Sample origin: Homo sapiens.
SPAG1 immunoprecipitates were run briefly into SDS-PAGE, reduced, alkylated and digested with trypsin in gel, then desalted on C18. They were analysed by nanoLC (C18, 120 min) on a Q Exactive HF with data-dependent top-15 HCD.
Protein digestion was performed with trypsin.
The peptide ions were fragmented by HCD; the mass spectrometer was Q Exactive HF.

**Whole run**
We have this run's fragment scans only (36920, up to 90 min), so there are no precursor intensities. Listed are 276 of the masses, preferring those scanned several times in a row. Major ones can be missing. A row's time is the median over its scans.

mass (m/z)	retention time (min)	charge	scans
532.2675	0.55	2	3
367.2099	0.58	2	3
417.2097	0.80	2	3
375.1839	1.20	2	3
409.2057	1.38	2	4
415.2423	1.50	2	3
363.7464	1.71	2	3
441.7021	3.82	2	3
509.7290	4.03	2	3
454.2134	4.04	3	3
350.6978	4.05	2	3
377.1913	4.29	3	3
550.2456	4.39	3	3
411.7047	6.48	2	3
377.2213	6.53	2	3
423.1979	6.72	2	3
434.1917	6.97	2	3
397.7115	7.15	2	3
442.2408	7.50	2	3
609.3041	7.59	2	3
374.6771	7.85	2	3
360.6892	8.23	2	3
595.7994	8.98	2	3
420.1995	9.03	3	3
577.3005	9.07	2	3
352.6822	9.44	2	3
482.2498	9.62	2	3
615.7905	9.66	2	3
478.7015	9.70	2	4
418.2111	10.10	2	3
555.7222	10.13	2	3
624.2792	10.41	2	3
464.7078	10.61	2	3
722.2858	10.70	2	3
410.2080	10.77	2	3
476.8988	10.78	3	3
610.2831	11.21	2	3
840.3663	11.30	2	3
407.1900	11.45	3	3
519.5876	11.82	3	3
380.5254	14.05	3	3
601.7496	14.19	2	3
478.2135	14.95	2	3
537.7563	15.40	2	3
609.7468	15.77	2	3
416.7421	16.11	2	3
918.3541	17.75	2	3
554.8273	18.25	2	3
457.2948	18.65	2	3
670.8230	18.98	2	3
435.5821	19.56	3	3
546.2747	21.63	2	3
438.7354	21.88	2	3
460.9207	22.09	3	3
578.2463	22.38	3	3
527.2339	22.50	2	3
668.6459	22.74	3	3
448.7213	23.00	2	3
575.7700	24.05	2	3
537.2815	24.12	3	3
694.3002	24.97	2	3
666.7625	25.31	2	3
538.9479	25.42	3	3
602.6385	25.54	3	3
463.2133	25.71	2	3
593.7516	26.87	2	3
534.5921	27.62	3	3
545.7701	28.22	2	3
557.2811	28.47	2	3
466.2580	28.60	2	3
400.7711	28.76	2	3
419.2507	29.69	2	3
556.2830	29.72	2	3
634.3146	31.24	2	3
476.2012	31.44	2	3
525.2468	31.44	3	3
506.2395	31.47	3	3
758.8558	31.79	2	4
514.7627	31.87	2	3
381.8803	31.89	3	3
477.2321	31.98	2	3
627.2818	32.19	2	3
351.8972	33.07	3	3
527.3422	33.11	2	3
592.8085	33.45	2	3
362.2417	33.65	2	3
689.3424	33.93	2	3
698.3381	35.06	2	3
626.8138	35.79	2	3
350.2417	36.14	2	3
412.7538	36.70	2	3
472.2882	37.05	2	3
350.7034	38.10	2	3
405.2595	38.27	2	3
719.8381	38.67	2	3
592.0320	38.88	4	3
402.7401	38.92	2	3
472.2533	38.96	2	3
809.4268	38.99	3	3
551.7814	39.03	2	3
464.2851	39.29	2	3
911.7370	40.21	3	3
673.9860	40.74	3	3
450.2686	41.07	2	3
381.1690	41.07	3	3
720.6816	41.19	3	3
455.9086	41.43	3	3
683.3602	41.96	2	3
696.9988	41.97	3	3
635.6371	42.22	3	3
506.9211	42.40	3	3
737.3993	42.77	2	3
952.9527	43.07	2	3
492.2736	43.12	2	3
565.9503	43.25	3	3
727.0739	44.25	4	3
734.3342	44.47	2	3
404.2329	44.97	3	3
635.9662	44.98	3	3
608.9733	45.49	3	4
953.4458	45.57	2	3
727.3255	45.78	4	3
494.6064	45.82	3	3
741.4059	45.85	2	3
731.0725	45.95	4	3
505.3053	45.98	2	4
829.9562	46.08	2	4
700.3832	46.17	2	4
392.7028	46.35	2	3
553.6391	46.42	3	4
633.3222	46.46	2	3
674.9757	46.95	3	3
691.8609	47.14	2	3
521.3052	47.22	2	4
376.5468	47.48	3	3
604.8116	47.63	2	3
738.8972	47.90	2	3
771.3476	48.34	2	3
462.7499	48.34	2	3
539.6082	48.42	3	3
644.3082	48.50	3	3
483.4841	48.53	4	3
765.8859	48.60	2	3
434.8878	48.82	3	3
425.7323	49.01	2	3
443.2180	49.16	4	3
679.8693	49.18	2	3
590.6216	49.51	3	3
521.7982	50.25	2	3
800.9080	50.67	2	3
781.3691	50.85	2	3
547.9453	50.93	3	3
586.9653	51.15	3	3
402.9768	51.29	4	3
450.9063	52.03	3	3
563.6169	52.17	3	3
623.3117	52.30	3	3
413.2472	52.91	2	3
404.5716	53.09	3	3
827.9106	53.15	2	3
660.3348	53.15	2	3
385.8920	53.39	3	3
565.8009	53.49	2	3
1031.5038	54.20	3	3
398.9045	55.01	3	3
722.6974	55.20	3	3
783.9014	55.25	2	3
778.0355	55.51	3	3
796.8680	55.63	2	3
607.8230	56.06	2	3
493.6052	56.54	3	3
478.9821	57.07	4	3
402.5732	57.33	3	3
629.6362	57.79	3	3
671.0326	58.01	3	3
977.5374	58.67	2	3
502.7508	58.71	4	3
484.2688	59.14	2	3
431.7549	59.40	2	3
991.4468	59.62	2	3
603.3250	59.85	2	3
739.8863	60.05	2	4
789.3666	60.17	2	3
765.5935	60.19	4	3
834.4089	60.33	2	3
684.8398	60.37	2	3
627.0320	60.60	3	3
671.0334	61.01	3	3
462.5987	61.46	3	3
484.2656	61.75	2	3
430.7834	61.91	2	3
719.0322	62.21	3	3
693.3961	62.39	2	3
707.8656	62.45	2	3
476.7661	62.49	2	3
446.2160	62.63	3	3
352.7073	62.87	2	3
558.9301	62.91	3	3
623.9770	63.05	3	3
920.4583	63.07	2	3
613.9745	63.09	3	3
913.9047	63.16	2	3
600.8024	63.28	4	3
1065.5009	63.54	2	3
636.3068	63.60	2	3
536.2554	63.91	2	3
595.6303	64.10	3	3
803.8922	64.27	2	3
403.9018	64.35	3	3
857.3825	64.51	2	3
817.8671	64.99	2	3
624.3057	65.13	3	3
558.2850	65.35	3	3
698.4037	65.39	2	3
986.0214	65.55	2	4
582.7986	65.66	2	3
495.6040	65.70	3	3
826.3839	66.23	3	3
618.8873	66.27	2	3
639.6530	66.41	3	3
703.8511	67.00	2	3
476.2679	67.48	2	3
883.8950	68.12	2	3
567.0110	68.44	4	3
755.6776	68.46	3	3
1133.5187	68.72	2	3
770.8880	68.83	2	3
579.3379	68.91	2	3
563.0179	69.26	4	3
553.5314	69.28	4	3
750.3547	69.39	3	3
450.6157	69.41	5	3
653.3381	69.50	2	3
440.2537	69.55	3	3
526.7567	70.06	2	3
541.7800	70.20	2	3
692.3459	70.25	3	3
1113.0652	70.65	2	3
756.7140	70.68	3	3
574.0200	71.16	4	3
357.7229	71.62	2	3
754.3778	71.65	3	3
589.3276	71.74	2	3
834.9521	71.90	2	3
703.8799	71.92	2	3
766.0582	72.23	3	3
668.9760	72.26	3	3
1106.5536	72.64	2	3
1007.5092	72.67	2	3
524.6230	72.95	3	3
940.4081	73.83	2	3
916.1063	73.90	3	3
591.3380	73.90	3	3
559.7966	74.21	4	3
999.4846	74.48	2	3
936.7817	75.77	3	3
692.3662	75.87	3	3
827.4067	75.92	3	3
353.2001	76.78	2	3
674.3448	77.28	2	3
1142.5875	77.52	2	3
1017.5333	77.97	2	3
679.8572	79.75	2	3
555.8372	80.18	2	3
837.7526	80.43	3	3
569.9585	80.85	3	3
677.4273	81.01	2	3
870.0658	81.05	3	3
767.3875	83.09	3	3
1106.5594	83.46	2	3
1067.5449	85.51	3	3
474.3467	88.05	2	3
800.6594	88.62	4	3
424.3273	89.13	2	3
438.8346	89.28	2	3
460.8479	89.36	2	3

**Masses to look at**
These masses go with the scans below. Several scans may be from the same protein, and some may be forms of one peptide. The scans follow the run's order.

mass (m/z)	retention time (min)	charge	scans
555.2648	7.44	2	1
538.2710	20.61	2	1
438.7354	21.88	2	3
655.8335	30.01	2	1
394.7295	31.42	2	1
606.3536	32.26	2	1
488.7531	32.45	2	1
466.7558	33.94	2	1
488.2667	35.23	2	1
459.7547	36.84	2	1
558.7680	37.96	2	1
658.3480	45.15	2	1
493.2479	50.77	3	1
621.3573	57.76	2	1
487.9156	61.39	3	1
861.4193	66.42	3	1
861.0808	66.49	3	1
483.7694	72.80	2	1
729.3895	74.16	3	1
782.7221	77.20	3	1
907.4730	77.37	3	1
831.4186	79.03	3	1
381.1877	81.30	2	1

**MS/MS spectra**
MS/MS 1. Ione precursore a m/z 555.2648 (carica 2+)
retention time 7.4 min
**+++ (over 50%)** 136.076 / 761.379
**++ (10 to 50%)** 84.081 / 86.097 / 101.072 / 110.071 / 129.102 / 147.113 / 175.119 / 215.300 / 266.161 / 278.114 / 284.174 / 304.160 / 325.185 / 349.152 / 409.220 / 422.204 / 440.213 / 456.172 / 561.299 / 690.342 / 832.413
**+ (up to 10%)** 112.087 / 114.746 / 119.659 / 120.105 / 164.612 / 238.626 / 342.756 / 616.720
Interpretation: GGYAAEKEER, probability 99%
Peak identities:
| m/z | ion |
|---|---|
| 175.119 | y1 |
| 304.160 | y2 |
| 561.299 | y4 |
| 690.342 | y5 |
| 761.379 | y6 |
| 832.413 | y7 |
| 278.114 | b3 |
| 349.152 | b4 |
| 84.081 | immonium K-NH3 |
| 112.087 | immonium R-NH3 |
| 136.076 | immonium Y |

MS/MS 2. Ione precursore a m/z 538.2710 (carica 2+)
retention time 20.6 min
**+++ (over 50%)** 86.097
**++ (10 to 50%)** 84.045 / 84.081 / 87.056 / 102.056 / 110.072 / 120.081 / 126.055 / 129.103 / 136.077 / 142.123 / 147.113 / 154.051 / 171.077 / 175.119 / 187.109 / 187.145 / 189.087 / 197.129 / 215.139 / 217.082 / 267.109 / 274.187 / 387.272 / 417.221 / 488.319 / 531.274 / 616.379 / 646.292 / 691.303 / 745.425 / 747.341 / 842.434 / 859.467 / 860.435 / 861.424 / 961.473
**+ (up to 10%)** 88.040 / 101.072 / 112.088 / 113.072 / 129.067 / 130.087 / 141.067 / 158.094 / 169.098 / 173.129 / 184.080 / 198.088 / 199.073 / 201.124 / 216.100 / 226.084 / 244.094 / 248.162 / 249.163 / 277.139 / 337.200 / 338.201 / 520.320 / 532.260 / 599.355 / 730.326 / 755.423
Interpretation: SENEQTLVR, probability 99%
Peak identities:
| m/z | ion |
|---|---|
| 175.119 | y1 |
| 274.187 | y2 |
| 387.272 | y3 |
| 488.319 | y4 |
| 616.379 | y5 |
| 745.425 | y6 |
| 859.467 | y7 |
| 217.082 | b2 |
| 158.094 | y1-NH3 |
| 599.355 | y5-NH3 |
| 842.434 | y7-NH3 |
| 199.073 | b2-H2O |
| 189.087 | a2 |
| 84.045 | immonium E-H2O |
| 86.097 | immonium L/I |
| 87.056 | immonium N |
| 101.072 | immonium Q |
| 102.056 | immonium E |
| 112.088 | immonium R-NH3 |

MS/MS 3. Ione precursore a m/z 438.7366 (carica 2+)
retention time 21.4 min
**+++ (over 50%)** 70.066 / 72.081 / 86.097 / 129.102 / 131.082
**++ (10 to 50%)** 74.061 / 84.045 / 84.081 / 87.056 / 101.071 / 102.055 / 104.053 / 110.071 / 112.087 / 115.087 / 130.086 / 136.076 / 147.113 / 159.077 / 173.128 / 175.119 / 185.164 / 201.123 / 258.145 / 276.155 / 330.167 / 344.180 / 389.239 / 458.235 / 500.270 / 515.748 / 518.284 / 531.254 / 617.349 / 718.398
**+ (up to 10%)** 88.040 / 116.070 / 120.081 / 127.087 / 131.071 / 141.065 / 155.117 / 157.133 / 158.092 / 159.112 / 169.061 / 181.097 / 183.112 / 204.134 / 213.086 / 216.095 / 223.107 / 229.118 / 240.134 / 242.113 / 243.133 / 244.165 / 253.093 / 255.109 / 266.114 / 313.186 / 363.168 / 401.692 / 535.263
Interpretation: SATVELEK, probability 99%
Peak identities:
| m/z | ion |
|---|---|
| 147.113 | y1 |
| 276.155 | y2 |
| 389.239 | y3 |
| 518.284 | y4 |
| 617.349 | y5 |
| 718.398 | y6 |
| 159.077 | b2 |
| 129.102 | y1-H2O |
| 130.086 | y1-NH3 |
| 258.145 | y2-H2O |
| 500.270 | y4-H2O |
| 141.065 | b2-H2O |
| 242.113 | b3-H2O |
| 131.082 | a2 |
| 330.167 | internal-TVE |
| 72.081 | immonium V |
| 74.061 | immonium T |
| 84.045 | immonium E-H2O |
| 84.081 | immonium K-NH3 |
| 86.097 | immonium L/I |
| 102.055 | immonium E |

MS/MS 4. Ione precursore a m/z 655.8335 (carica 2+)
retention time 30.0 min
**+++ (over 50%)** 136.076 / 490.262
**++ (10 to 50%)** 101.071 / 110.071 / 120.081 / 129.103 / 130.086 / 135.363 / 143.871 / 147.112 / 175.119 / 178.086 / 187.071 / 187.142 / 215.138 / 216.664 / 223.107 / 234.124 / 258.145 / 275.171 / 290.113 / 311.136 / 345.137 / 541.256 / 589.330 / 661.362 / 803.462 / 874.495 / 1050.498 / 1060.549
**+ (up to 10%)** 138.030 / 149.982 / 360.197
Interpretation: YSGEATLVSQQK, probability 99%
Peak identities:
| m/z | ion |
|---|---|
| 147.112 | y1 |
| 275.171 | y2 |
| 490.262 | y4 |
| 589.330 | y5 |
| 803.462 | y7 |
| 874.495 | y8 |
| 1060.549 | y10 |
| 129.103 | y1-H2O |
| 130.086 | y1-NH3 |
| 258.145 | y2-NH3 |
| 290.113 | b3-H2O |
| 223.107 | a2 |
| 187.071 | internal-GE |
| 187.142 | internal-TL-CO |
| 215.138 | internal-TL |
| 345.137 | internal-SGEA |
| 101.071 | immonium Q |
| 136.076 | immonium Y |

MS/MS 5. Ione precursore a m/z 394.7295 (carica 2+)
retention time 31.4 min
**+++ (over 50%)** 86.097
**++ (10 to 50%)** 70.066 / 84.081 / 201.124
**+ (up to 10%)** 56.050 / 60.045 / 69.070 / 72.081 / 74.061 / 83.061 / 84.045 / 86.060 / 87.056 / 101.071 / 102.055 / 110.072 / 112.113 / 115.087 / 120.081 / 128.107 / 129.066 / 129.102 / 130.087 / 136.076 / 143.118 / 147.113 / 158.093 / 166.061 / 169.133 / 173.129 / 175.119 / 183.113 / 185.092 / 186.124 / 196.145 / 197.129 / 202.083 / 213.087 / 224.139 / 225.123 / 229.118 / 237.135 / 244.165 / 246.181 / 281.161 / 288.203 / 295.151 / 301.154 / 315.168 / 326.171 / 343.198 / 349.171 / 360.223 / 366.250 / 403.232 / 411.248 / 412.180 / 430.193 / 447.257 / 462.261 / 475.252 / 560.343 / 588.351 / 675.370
Interpretation: IDISNVK, probability 90%
Peak identities:
| m/z | ion |
|---|---|
| 147.113 | y1 |
| 246.181 | y2 |
| 360.223 | y3 |
| 447.257 | y4 |
| 560.343 | y5 |
| 675.370 | y6 |
| 229.118 | b2 |
| 129.102 | y1-H2O |
| 130.087 | y1-NH3 |
| 343.198 | y3-NH3 |
| 201.124 | a2 |
| 202.083 | internal-SN |
| 301.154 | internal-SNV |
| 315.168 | internal-ISN |
| 430.193 | internal-DISN |
| 60.045 | immonium S |
| 72.081 | immonium V |
| 84.081 | immonium K-NH3 |
| 86.097 | immonium L/I |
| 87.056 | immonium N |

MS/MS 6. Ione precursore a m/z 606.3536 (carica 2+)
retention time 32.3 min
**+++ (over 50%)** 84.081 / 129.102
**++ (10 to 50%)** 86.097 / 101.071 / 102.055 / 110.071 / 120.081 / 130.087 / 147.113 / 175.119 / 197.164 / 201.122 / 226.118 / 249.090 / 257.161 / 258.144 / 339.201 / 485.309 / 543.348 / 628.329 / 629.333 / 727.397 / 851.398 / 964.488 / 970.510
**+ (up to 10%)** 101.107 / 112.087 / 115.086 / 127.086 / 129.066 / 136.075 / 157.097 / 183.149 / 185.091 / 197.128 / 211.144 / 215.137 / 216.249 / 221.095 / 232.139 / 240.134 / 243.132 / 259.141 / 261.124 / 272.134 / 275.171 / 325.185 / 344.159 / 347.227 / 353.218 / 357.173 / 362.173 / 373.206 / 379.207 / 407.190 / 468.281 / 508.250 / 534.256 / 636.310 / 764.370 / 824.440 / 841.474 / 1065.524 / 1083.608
Interpretation: KIENLEPLQK, probability 99%
Peak identities:
| m/z | ion |
|---|---|
| 147.113 | y1 |
| 275.171 | y2 |
| 485.309 | y4 |
| 841.474 | y7 |
| 970.510 | y8 |
| 1083.608 | y9 |
| 727.397 | b6 |
| 824.440 | b7 |
| 129.102 | y1-H2O |
| 130.087 | y1-NH3 |
| 257.161 | y2-H2O |
| 258.144 | y2-NH3 |
| 468.281 | y4-NH3 |
| 353.218 | b3-H2O |
| 101.107 | a1 |
| 339.201 | internal-PLQ |
| 357.173 | internal-IEN |
| 84.081 | immonium K-NH3 |
| 86.097 | immonium L/I |
| 101.071 | immonium Q |
| 102.055 | immonium E |
Probable co-eluting peptide: M(+15.99)TISQQEFGR [z=2] - y1 175.119, y2 232.139, b2 249.090, b3 362.173, y3 379.207, y4 508.250, y5 636.310, y6 764.370, y7 851.398, y8 964.488, y9 1065.524

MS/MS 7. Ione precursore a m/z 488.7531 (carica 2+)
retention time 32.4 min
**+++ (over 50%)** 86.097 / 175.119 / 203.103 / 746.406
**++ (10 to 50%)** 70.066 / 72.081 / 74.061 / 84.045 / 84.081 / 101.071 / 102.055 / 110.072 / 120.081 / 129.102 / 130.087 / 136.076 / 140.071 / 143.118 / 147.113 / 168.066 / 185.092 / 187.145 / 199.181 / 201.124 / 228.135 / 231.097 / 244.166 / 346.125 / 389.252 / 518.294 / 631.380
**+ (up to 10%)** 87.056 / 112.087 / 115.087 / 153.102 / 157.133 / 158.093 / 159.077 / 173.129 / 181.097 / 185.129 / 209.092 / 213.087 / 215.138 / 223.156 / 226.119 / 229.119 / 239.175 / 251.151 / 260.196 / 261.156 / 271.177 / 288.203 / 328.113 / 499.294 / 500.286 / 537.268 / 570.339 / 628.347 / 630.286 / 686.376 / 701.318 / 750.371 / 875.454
Interpretation: TEDLETIR, probability 99%
Peak identities:
| m/z | ion |
|---|---|
| 175.119 | y1 |
| 288.203 | y2 |
| 389.252 | y3 |
| 518.294 | y4 |
| 631.380 | y5 |
| 746.406 | y6 |
| 875.454 | y7 |
| 231.097 | b2 |
| 346.125 | b3 |
| 158.093 | y1-NH3 |
| 271.177 | y2-NH3 |
| 500.286 | y4-H2O |
| 213.087 | b2-H2O |
| 328.113 | b3-H2O |
| 74.061 | a1 |
| 203.103 | a2 |
| 187.145 | internal-TI-CO |
| 201.124 | internal-DL-CO |
| 215.138 | internal-TI |
| 229.119 | internal-DL |
| 84.045 | immonium E-H2O |
| 86.097 | immonium L/I |
| 102.055 | immonium E |
| 112.087 | immonium R-NH3 |

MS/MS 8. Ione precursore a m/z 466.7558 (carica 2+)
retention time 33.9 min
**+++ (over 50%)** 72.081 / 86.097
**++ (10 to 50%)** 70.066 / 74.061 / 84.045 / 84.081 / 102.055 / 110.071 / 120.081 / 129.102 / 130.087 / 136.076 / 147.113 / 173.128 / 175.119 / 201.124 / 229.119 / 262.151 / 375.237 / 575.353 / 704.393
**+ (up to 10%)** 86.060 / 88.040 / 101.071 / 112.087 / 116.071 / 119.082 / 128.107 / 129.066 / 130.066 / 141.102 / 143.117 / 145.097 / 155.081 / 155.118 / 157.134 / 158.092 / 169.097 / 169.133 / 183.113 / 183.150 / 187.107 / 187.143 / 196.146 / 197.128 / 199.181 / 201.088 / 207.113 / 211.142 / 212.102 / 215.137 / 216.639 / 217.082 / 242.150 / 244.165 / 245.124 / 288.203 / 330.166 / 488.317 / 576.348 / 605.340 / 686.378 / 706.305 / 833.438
Interpretation: VEESILSR, probability 99%
Peak identities:
| m/z | ion |
|---|---|
| 175.119 | y1 |
| 262.151 | y2 |
| 375.237 | y3 |
| 488.317 | y4 |
| 575.353 | y5 |
| 704.393 | y6 |
| 833.438 | y7 |
| 229.119 | b2 |
| 158.092 | y1-NH3 |
| 245.124 | y2-NH3 |
| 686.378 | y6-H2O |
| 201.124 | a2 |
| 330.166 | a3 |
| 217.082 | internal-ES |
| 72.081 | immonium V |
| 84.045 | immonium E-H2O |
| 86.097 | immonium L/I |
| 102.055 | immonium E |
| 112.087 | immonium R-NH3 |

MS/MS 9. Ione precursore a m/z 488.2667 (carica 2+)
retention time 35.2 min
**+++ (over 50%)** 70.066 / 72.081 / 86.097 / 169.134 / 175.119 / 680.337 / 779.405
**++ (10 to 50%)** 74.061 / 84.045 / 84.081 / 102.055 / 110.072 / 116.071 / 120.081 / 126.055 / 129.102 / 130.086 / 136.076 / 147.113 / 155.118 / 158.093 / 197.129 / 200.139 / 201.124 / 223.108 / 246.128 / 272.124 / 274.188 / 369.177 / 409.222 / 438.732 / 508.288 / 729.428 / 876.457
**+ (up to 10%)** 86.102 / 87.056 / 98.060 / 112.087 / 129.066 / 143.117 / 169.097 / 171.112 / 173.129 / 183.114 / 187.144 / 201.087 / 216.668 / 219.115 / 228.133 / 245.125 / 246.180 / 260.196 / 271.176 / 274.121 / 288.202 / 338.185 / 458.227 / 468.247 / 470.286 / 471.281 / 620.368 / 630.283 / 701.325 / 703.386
Interpretation: VPVD(+57.02)VAYR, probability 90%
Peak identities:
| m/z | ion |
|---|---|
| 175.119 | y1 |
| 338.185 | y2 |
| 409.222 | y3 |
| 508.288 | y4 |
| 680.337 | y5 |
| 779.405 | y6 |
| 876.457 | y7 |
| 438.732 | y7^2 |
| 197.129 | b2 |
| 468.247 | b4 |
| 158.093 | y1-NH3 |
| 169.134 | a2 |
| 143.117 | internal-VA-CO |
| 171.112 | internal-VA |
| 272.124 | internal-VD(+57.02) |
| 369.177 | internal-PVD(+57.02) |
| 70.066 | immonium P |
| 72.081 | immonium V |
| 112.087 | immonium R-NH3 |
| 136.076 | immonium Y |

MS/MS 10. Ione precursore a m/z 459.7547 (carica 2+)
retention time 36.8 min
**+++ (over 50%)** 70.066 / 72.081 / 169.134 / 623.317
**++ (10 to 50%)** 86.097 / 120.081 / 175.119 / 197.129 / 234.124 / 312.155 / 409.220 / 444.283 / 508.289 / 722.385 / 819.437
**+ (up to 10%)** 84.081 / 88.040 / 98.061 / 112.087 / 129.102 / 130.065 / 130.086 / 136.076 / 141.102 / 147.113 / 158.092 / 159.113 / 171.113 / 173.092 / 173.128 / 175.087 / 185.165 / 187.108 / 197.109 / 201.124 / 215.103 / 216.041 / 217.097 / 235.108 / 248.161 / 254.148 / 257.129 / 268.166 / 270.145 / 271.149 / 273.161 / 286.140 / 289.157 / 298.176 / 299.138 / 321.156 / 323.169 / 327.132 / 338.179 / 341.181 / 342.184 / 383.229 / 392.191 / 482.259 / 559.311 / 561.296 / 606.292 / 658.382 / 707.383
Relative to scan 9, this peptide measures about 57.02 Da lighter. Shared peaks include that scan's b2, y1, y2, y3 and y4. Shifted by that mass: that scan's y5 to 623.317, y6 to 722.385, y7 to 819.437.
Interpretation: VPVDVAYR, probability 99%
Peak identities:
| m/z | ion |
|---|---|
| 175.119 | y1 |
| 338.179 | y2 |
| 409.220 | y3 |
| 508.289 | y4 |
| 623.317 | y5 |
| 722.385 | y6 |
| 819.437 | y7 |
| 197.129 | b2 |
| 158.092 | y1-NH3 |
| 321.156 | y2-NH3 |
| 392.191 | y3-NH3 |
| 606.292 | y5-NH3 |
| 169.134 | a2 |
| 171.113 | internal-VA |
| 187.108 | internal-VD-CO |
| 215.103 | internal-VD |
| 235.108 | internal-AY |
| 286.140 | internal-DVA |
| 312.155 | internal-PVD |
| 482.259 | internal-PVDVA |
| 70.066 | immonium P |
| 72.081 | immonium V |
| 88.040 | immonium D |
| 112.087 | immonium R-NH3 |
| 136.076 | immonium Y |

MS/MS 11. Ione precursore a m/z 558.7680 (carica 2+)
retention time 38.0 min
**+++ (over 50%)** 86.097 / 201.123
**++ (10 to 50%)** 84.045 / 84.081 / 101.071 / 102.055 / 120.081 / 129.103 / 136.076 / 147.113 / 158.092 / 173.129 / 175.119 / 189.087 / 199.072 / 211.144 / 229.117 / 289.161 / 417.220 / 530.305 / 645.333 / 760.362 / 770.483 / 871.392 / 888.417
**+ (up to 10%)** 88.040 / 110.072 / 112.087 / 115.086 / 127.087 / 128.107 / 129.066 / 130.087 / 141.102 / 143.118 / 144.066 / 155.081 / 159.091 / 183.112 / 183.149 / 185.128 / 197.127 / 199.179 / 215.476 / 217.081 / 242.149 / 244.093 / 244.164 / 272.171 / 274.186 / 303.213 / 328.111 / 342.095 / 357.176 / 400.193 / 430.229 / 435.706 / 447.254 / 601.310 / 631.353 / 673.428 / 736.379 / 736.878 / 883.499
Interpretation: DLQDDIQNR, probability 99%
Peak identities:
| m/z | ion |
|---|---|
| 175.119 | y1 |
| 289.161 | y2 |
| 417.220 | y3 |
| 530.305 | y4 |
| 645.333 | y5 |
| 760.362 | y6 |
| 888.417 | y7 |
| 229.117 | b2 |
| 357.176 | b3 |
| 158.092 | y1-NH3 |
| 400.193 | y3-NH3 |
| 871.392 | y7-NH3 |
| 435.706 | y7-H2O^2 |
| 88.040 | a1 |
| 201.123 | a2 |
| 242.149 | internal-LQ |
| 244.093 | internal-QD |
| 84.045 | immonium Q-NH3 |
| 86.097 | immonium L/I |
| 101.071 | immonium Q |
| 112.087 | immonium R-NH3 |

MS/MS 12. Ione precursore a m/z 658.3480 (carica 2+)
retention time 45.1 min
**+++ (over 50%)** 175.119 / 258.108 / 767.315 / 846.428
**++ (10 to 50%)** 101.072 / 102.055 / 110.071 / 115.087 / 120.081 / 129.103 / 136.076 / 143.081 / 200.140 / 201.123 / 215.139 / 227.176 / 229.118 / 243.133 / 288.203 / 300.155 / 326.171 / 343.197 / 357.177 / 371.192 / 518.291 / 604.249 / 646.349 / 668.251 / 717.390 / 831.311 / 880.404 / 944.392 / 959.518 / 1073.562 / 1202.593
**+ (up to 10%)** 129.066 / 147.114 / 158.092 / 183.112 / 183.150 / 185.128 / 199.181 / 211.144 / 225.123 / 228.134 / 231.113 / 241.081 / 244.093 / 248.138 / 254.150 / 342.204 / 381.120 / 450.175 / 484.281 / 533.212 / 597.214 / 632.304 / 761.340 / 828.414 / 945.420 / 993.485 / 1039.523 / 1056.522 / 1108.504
Interpretation: IENLEAQTELR, probability 99%
Peak identities:
| m/z | ion |
|---|---|
| 175.119 | y1 |
| 288.203 | y2 |
| 518.291 | y4 |
| 646.349 | y5 |
| 717.390 | y6 |
| 846.428 | y7 |
| 959.518 | y8 |
| 1073.562 | y9 |
| 1202.593 | y10 |
| 243.133 | b2 |
| 357.177 | b3 |
| 158.092 | y1-NH3 |
| 828.414 | y7-H2O |
| 1056.522 | y9-NH3 |
| 225.123 | b2-H2O |
| 215.139 | a2 |
| 101.072 | immonium Q |
| 102.055 | immonium E |

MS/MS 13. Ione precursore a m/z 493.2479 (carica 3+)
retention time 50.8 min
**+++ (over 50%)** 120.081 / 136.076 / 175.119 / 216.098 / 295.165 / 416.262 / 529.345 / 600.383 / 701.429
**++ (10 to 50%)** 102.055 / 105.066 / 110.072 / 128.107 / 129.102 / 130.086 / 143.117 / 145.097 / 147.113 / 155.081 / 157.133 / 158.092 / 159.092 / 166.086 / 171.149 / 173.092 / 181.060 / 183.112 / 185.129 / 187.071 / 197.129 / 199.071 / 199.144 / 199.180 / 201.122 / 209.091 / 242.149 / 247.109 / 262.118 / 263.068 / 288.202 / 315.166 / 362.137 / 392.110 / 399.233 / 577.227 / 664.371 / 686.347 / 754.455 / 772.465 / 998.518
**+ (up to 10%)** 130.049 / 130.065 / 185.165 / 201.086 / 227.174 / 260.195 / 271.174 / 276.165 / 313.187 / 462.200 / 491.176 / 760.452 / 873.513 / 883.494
Interpretation: SQVM(+15.99)DEATALQLR, probability 99%
Peak identities:
| m/z | ion |
|---|---|
| 175.119 | y1 |
| 288.202 | y2 |
| 416.262 | y3 |
| 529.345 | y4 |
| 600.383 | y5 |
| 701.429 | y6 |
| 772.465 | y7 |
| 216.098 | b2 |
| 315.166 | b3 |
| 462.200 | b4 |
| 577.227 | b5 |
| 158.092 | y1-NH3 |
| 271.174 | y2-NH3 |
| 399.233 | y3-NH3 |
| 754.455 | y7-H2O |
| 883.494 | y8-H2O |
| 998.518 | y9-H2O |
| 199.071 | b2-NH3 |
| 313.187 | internal-ALQ |
| 362.137 | internal-VM(+15.99)D |
| 392.110 | internal-M(+15.99)DE |
| 491.176 | internal-VM(+15.99)DE |
| 102.055 | immonium E |

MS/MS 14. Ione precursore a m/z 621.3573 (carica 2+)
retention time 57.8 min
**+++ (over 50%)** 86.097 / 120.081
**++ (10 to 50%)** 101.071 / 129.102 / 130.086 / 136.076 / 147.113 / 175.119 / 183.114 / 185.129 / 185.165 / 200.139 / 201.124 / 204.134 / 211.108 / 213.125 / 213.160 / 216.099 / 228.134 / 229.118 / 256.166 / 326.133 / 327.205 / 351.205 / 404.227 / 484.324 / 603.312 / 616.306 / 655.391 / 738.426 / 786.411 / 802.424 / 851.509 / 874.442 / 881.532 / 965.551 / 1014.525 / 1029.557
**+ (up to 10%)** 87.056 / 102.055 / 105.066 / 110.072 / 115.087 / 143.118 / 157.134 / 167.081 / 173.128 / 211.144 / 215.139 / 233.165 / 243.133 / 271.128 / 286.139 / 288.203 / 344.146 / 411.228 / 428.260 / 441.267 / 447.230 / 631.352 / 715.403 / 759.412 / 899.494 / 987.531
Interpretation: VLNLM(+15.99)GNPVIR, probability 99%
Peak identities:
| m/z | ion |
|---|---|
| 175.119 | y1 |
| 288.203 | y2 |
| 484.324 | y4 |
| 655.391 | y6 |
| 802.424 | y7 |
| 1029.557 | y9 |
| 213.160 | b2 |
| 327.205 | b3 |
| 738.426 | y7-CH4SO |
| 851.509 | y8-CH4SO |
| 965.551 | y9-CH4SO |
| 185.165 | a2 |
| 86.097 | immonium L/I |
| 87.056 | immonium N |

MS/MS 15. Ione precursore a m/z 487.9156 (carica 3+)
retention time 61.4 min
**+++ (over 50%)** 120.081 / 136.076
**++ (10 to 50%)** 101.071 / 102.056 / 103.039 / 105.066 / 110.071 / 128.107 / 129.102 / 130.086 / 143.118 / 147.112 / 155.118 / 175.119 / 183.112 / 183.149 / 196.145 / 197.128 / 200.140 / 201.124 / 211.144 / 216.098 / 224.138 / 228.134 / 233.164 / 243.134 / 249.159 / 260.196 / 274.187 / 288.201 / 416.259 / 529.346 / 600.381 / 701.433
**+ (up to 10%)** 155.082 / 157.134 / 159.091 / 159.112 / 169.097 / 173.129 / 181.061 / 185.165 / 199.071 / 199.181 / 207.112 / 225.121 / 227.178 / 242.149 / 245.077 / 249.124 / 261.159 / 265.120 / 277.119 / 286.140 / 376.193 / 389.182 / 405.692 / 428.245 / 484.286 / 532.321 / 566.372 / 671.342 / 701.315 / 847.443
Against scan 13, this peptide measures about 16.00 Da lighter. The peaks in common include that scan's b2, y1, y2, y3, y4, y5 and y6.
Interpretation: SQVMDEATALQLR, probability 99%
Peak identities:
| m/z | ion |
|---|---|
| 175.119 | y1 |
| 288.201 | y2 |
| 416.259 | y3 |
| 529.346 | y4 |
| 600.381 | y5 |
| 701.433 | y6 |
| 216.098 | b2 |
| 199.071 | b2-NH3 |
| 101.071 | immonium Q |
| 102.056 | immonium E |

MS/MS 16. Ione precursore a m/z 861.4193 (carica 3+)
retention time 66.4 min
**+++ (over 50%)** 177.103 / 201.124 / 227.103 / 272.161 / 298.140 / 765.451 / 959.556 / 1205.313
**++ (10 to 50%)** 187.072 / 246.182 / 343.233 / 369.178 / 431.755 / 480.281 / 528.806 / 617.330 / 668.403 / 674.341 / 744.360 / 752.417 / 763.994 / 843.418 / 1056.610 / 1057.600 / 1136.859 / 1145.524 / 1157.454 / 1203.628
Interpretation: GEDGDGEPEGTLPAEAPPPPPPVEVK via the M+1 peak, probability 90%
Peak identities:
| m/z | ion |
|---|---|
| 246.182 | y2 |
| 668.403 | y6 |
| 765.451 | y7 |
| 431.755 | y8^2 |
| 959.556 | y9 |
| 480.281 | y9^2 |
| 1056.610 | y10 |
| 528.806 | y10^2 |
| 187.072 | b2 |
| 1157.454 | b12 |
| 272.161 | internal-GTL |
| 298.140 | internal-PAE |
| 369.178 | internal-PAEA |
| 617.330 | internal-PPPPVE |

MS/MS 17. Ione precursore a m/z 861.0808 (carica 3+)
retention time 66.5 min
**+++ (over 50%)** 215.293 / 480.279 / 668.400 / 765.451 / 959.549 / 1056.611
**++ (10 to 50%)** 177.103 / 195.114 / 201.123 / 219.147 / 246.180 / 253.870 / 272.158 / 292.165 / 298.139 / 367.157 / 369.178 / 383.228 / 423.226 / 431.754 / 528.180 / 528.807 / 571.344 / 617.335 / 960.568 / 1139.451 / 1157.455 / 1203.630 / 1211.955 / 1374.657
Interpretation: GEDGDGEPEGTLPAEAPPPPPPVEVK, probability 90%
Peak identities:
| m/z | ion |
|---|---|
| 246.180 | y2 |
| 571.344 | y5 |
| 668.400 | y6 |
| 765.451 | y7 |
| 383.228 | y7^2 |
| 431.754 | y8^2 |
| 959.549 | y9 |
| 480.279 | y9^2 |
| 1056.611 | y10 |
| 528.807 | y10^2 |
| 1157.455 | b12 |
| 1139.451 | b12-H2O |
| 195.114 | internal-PP |
| 272.158 | internal-GTL |
| 292.165 | internal-PPP |
| 298.139 | internal-PAE |
| 369.178 | internal-PAEA |
| 423.226 | internal-PPVE |

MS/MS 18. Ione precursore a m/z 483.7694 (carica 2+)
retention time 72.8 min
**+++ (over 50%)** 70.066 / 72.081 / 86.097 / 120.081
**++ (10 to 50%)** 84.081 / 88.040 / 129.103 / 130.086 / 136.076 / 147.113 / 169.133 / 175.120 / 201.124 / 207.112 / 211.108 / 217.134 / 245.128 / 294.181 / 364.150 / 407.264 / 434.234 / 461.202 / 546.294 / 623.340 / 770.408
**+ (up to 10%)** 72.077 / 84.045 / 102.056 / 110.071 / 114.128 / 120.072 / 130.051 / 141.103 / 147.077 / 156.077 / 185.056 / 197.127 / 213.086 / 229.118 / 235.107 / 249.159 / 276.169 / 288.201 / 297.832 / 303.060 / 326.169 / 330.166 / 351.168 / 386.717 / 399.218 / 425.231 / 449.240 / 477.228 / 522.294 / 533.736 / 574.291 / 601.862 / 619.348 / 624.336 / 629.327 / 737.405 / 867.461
Interpretation: VPFTDIFK, probability 99%
Peak identities:
| m/z | ion |
|---|---|
| 147.113 | y1 |
| 294.181 | y2 |
| 407.264 | y3 |
| 522.294 | y4 |
| 623.340 | y5 |
| 770.408 | y6 |
| 867.461 | y7 |
| 434.234 | y7^2 |
| 197.127 | b2 |
| 129.103 | y1-H2O |
| 130.086 | y1-NH3 |
| 276.169 | y2-H2O |
| 425.231 | y7-H2O^2 |
| 169.133 | a2 |
| 201.124 | internal-DI-CO |
| 217.134 | internal-PF-CO |
| 229.118 | internal-DI |
| 245.128 | internal-PF |
| 330.166 | internal-TDI |
| 364.150 | internal-FTD |
| 461.202 | internal-PFTD |
| 574.291 | internal-PFTDI |
| 70.066 | immonium P |
| 72.081 | immonium V |
| 84.081 | immonium K-NH3 |
| 86.097 | immonium L/I |
| 88.040 | immonium D |
| 120.081 | immonium F |

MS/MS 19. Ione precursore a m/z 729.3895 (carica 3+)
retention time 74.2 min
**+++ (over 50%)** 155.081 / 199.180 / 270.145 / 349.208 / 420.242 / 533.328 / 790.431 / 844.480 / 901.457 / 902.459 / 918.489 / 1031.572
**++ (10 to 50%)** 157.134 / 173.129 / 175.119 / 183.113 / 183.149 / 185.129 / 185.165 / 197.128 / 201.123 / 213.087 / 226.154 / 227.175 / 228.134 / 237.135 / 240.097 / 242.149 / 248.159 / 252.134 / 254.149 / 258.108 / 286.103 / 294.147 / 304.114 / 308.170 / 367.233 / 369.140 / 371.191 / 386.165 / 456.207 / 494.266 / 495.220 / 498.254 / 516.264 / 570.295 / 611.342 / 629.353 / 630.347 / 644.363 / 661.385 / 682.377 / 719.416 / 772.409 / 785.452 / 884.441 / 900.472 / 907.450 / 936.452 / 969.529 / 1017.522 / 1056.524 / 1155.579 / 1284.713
Interpretation: LLSDTVASDPGVLQEQLATTK, probability 99%
Peak identities:
| m/z | ion |
|---|---|
| 248.159 | y2 |
| 349.208 | y3 |
| 420.242 | y4 |
| 533.328 | y5 |
| 661.385 | y6 |
| 790.431 | y7 |
| 918.489 | y8 |
| 1031.572 | y9 |
| 1284.713 | y12 |
| 227.175 | b2 |
| 629.353 | b6 |
| 902.459 | b9 |
| 1056.524 | b11 |
| 1155.579 | b12 |
| 644.363 | y6-NH3 |
| 772.409 | y7-H2O |
| 900.472 | y8-H2O |
| 901.457 | y8-NH3 |
| 611.342 | b6-H2O |
| 682.377 | b7-H2O |
| 884.441 | b9-H2O |
| 199.180 | a2 |
| 155.081 | internal-PG |
| 157.134 | internal-LA-CO |
| 173.129 | internal-LS-CO |
| 183.113 | internal-LS-H2O |
| 185.129 | internal-LA |
| 201.123 | internal-LS |
| 213.087 | internal-DP |
| 240.097 | internal-QE-H2O |
| 242.149 | internal-LQ |
| 254.149 | internal-PGV |
| 258.108 | internal-QE |
| 286.103 | internal-SDT-H2O |
| 304.114 | internal-SDT |
| 367.233 | internal-PGVL |
| 371.191 | internal-LQE |
| 386.165 | internal-QEQ |

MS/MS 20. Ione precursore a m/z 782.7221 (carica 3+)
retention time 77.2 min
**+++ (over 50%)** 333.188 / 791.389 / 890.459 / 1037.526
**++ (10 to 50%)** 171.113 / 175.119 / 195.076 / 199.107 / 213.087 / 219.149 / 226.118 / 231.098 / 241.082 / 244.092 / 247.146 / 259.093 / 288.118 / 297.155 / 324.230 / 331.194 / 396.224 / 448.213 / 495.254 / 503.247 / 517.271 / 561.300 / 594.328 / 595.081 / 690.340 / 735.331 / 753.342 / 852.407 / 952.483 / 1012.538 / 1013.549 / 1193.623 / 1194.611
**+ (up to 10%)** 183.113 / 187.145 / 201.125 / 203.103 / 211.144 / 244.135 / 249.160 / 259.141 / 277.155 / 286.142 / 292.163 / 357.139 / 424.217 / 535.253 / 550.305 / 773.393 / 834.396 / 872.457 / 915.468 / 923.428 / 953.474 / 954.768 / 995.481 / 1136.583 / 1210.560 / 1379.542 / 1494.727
Interpretation: EEPTPQAVATEGVFVTELDGTR, probability 99%
Peak identities:
| m/z | ion |
|---|---|
| 175.119 | y1 |
| 333.188 | y3 |
| 448.213 | y4 |
| 561.300 | y5 |
| 690.340 | y6 |
| 791.389 | y7 |
| 890.459 | y8 |
| 1037.526 | y9 |
| 1193.623 | y11 |
| 259.093 | b2 |
| 753.342 | b7 |
| 852.407 | b8 |
| 1210.560 | b12 |
| 259.141 | y2-NH3 |
| 241.082 | b2-H2O |
| 735.331 | b7-H2O |
| 834.396 | b8-H2O |
| 231.098 | a2 |
| 171.113 | internal-AV |
| 183.113 | internal-VT-H2O |
| 199.107 | internal-PT |
| 201.125 | internal-VT |
| 219.149 | internal-VF-CO |
| 226.118 | internal-PQ |
| 247.146 | internal-VF |
| 286.142 | internal-EGV |
| 288.118 | internal-TEG |
| 297.155 | internal-PQA |
| 396.224 | internal-PQAV |
| 424.217 | internal-PTPQ |
| 495.254 | internal-PTPQA |
| 594.328 | internal-PTPQAV |

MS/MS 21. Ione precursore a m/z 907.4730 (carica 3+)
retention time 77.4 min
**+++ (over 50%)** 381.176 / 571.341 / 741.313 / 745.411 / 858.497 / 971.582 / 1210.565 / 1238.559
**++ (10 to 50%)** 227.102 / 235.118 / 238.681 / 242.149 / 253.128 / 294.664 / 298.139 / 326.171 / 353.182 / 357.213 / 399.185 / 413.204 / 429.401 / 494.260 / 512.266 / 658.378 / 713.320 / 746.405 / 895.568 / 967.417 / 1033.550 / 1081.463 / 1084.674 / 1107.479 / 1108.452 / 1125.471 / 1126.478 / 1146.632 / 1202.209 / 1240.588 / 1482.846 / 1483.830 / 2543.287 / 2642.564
Interpretation: REDGGPEPEGTLPAETLLLSSPVEVK, probability 90%
Peak identities:
| m/z | ion |
|---|---|
| 571.341 | y5 |
| 658.378 | y6 |
| 745.411 | y7 |
| 858.497 | y8 |
| 971.582 | y9 |
| 1084.674 | y10 |
| 1482.846 | y14 |
| 741.313 | b7 |
| 967.417 | b9 |
| 1125.471 | b11 |
| 1238.559 | b12 |
| 357.213 | y3-H2O |
| 1107.479 | b11-H2O |
| 1108.452 | b11-NH3 |
| 713.320 | a7 |
| 1210.565 | a12 |
| 227.102 | internal-PE |
| 298.139 | internal-PAE |
| 326.171 | internal-PVE |
| 381.176 | internal-GPEP |
| 399.185 | internal-PAET |
| 413.204 | internal-SPVE |
| 1126.478 | b11 iso1 |

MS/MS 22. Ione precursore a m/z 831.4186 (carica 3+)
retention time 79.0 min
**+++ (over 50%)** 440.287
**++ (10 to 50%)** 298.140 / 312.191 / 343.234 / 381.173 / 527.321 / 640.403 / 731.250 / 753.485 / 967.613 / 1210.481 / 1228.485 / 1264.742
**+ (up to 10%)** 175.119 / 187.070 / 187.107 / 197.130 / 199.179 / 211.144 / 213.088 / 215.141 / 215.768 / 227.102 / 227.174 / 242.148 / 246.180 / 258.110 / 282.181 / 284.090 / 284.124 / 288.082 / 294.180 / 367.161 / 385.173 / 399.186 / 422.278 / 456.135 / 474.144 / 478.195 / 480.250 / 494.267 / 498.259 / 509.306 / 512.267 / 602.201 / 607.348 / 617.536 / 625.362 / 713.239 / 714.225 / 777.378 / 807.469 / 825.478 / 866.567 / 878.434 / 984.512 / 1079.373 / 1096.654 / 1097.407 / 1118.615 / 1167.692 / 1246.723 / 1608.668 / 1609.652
Interpretation: GEDGDQEPEGTLPAETLLLSPPVK, probability 99%
Peak identities:
| m/z | ion |
|---|---|
| 246.180 | y2 |
| 343.234 | y3 |
| 440.287 | y4 |
| 527.321 | y5 |
| 640.403 | y6 |
| 753.485 | y7 |
| 866.567 | y8 |
| 967.613 | y9 |
| 1096.654 | y10 |
| 1167.692 | y11 |
| 1264.742 | y12 |
| 187.070 | b2 |
| 474.144 | b5 |
| 602.201 | b6 |
| 731.250 | b7 |
| 1228.485 | b12 |
| 509.306 | y5-H2O |
| 312.191 | y6-NH3^2 |
| 1246.723 | y12-H2O |
| 284.090 | b3-H2O |
| 456.135 | b5-H2O |
| 713.239 | b7-H2O |
| 714.225 | b7-NH3 |
| 1097.407 | b11-H2O |
| 1210.481 | b12-H2O |
| 1608.668 | b16-H2O |
| 1609.652 | b16-NH3 |
| 197.130 | internal-PV |
| 199.179 | internal-LL-CO |
| 211.144 | internal-LP |
| 227.102 | internal-EP |
| 227.174 | internal-LL |
| 282.181 | internal-LPA |
| 284.124 | internal-PEG |
| 288.082 | internal-DGD |
| 294.180 | internal-PPV |
| 298.140 | internal-PAE |
| 385.173 | internal-PEGT |
| 399.186 | internal-PAET |
| 512.267 | internal-PAETL |

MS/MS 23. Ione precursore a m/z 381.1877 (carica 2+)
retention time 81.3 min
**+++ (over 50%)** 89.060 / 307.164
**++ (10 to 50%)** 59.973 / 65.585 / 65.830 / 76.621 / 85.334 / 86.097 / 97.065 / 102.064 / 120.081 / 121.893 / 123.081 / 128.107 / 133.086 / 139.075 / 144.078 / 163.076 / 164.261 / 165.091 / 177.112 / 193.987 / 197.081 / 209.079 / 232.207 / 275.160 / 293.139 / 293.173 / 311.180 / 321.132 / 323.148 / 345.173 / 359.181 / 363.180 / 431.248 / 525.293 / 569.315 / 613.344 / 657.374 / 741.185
Interpretation: SKEDPSV, probability 55%
Peak identities:
| m/z | ion |
|---|---|
| 345.173 | b3 |

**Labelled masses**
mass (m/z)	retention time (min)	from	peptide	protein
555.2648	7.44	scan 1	GGYAAEKEER	DNAAF1
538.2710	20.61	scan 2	SENEQTLVR	ODAD3
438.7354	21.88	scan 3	SATVELEK	MACF1
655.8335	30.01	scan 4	YSGEATLVSQQK	ODAD3
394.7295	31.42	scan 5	IDISNVK	DDX3X (or a close relative)
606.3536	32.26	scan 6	KIENLEPLQK	DNAAF1
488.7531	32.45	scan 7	TEDLETIR	DNAAF1
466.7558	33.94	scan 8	VEESILSR	CCDC69
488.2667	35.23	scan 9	VPVD(+57.02)VAYR	PLEC (or a close relative)
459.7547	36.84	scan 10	VPVDVAYR	PLEC (or a close relative)
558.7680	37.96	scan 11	DLQDDIQNR	MACF1
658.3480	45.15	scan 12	IENLEAQTELR	DNAAF1
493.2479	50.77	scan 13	SQVM(+15.99)DEATALQLR	PLEC
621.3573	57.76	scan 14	VLNLM(+15.99)GNPVIR	DNAAF1
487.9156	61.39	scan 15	SQVMDEATALQLR	PLEC
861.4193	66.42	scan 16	GEDGDGEPEGTLPAEAPPPPPPVEVK via the M+1 peak	DNAAF1
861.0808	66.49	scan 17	GEDGDGEPEGTLPAEAPPPPPPVEVK	DNAAF1
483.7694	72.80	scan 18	VPFTDIFK	DNAAF1
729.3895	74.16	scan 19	LLSDTVASDPGVLQEQLATTK	MACF1
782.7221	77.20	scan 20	EEPTPQAVATEGVFVTELDGTR	DNAAF1
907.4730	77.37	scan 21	REDGGPEPEGTLPAETLLLSSPVEVK	DNAAF1
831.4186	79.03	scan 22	GEDGDQEPEGTLPAETLLLSPPVK	DNAAF1
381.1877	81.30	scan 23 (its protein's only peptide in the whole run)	SKEDPSV (uncertain)	KIAA2013, if the peptide is right (rests on one peptide)

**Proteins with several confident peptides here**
- Scans 1, 6, 7, 12, 14, 16, 17, 18, 20, 21 and 22: 10 peptides of Dynein axonemal assembly factor 1 (DNAAF1, Q8NEP3). These scans cover residues 144-154, 165-174, 249-259, 297-306, 405-480, 509-538 and 619-626 of its 725 residues.
- Scans 2 and 4: 2 peptides of Outer dynein arm-docking complex subunit 3 (ODAD3, A5D8V7). These scans cover residues 393-401 and 418-429 of its 595 residues.
- Scans 3, 11 and 19: 3 peptides of Microtubule-actin cross-linking factor 1, isoforms 1/2/3/4/5 (MACF1, Q9UPN3). These scans cover residues 3661-3669, 4025-4045 and 5936-5943 of its 7388 residues.
- Scans 9, 10, 13 and 15: 2 peptides of Plectin (PLEC, Q15149). These scans cover residues 2961-2968 and 4037-4049 of its 4684 residues. 1 of the peptides could also come from a close relative.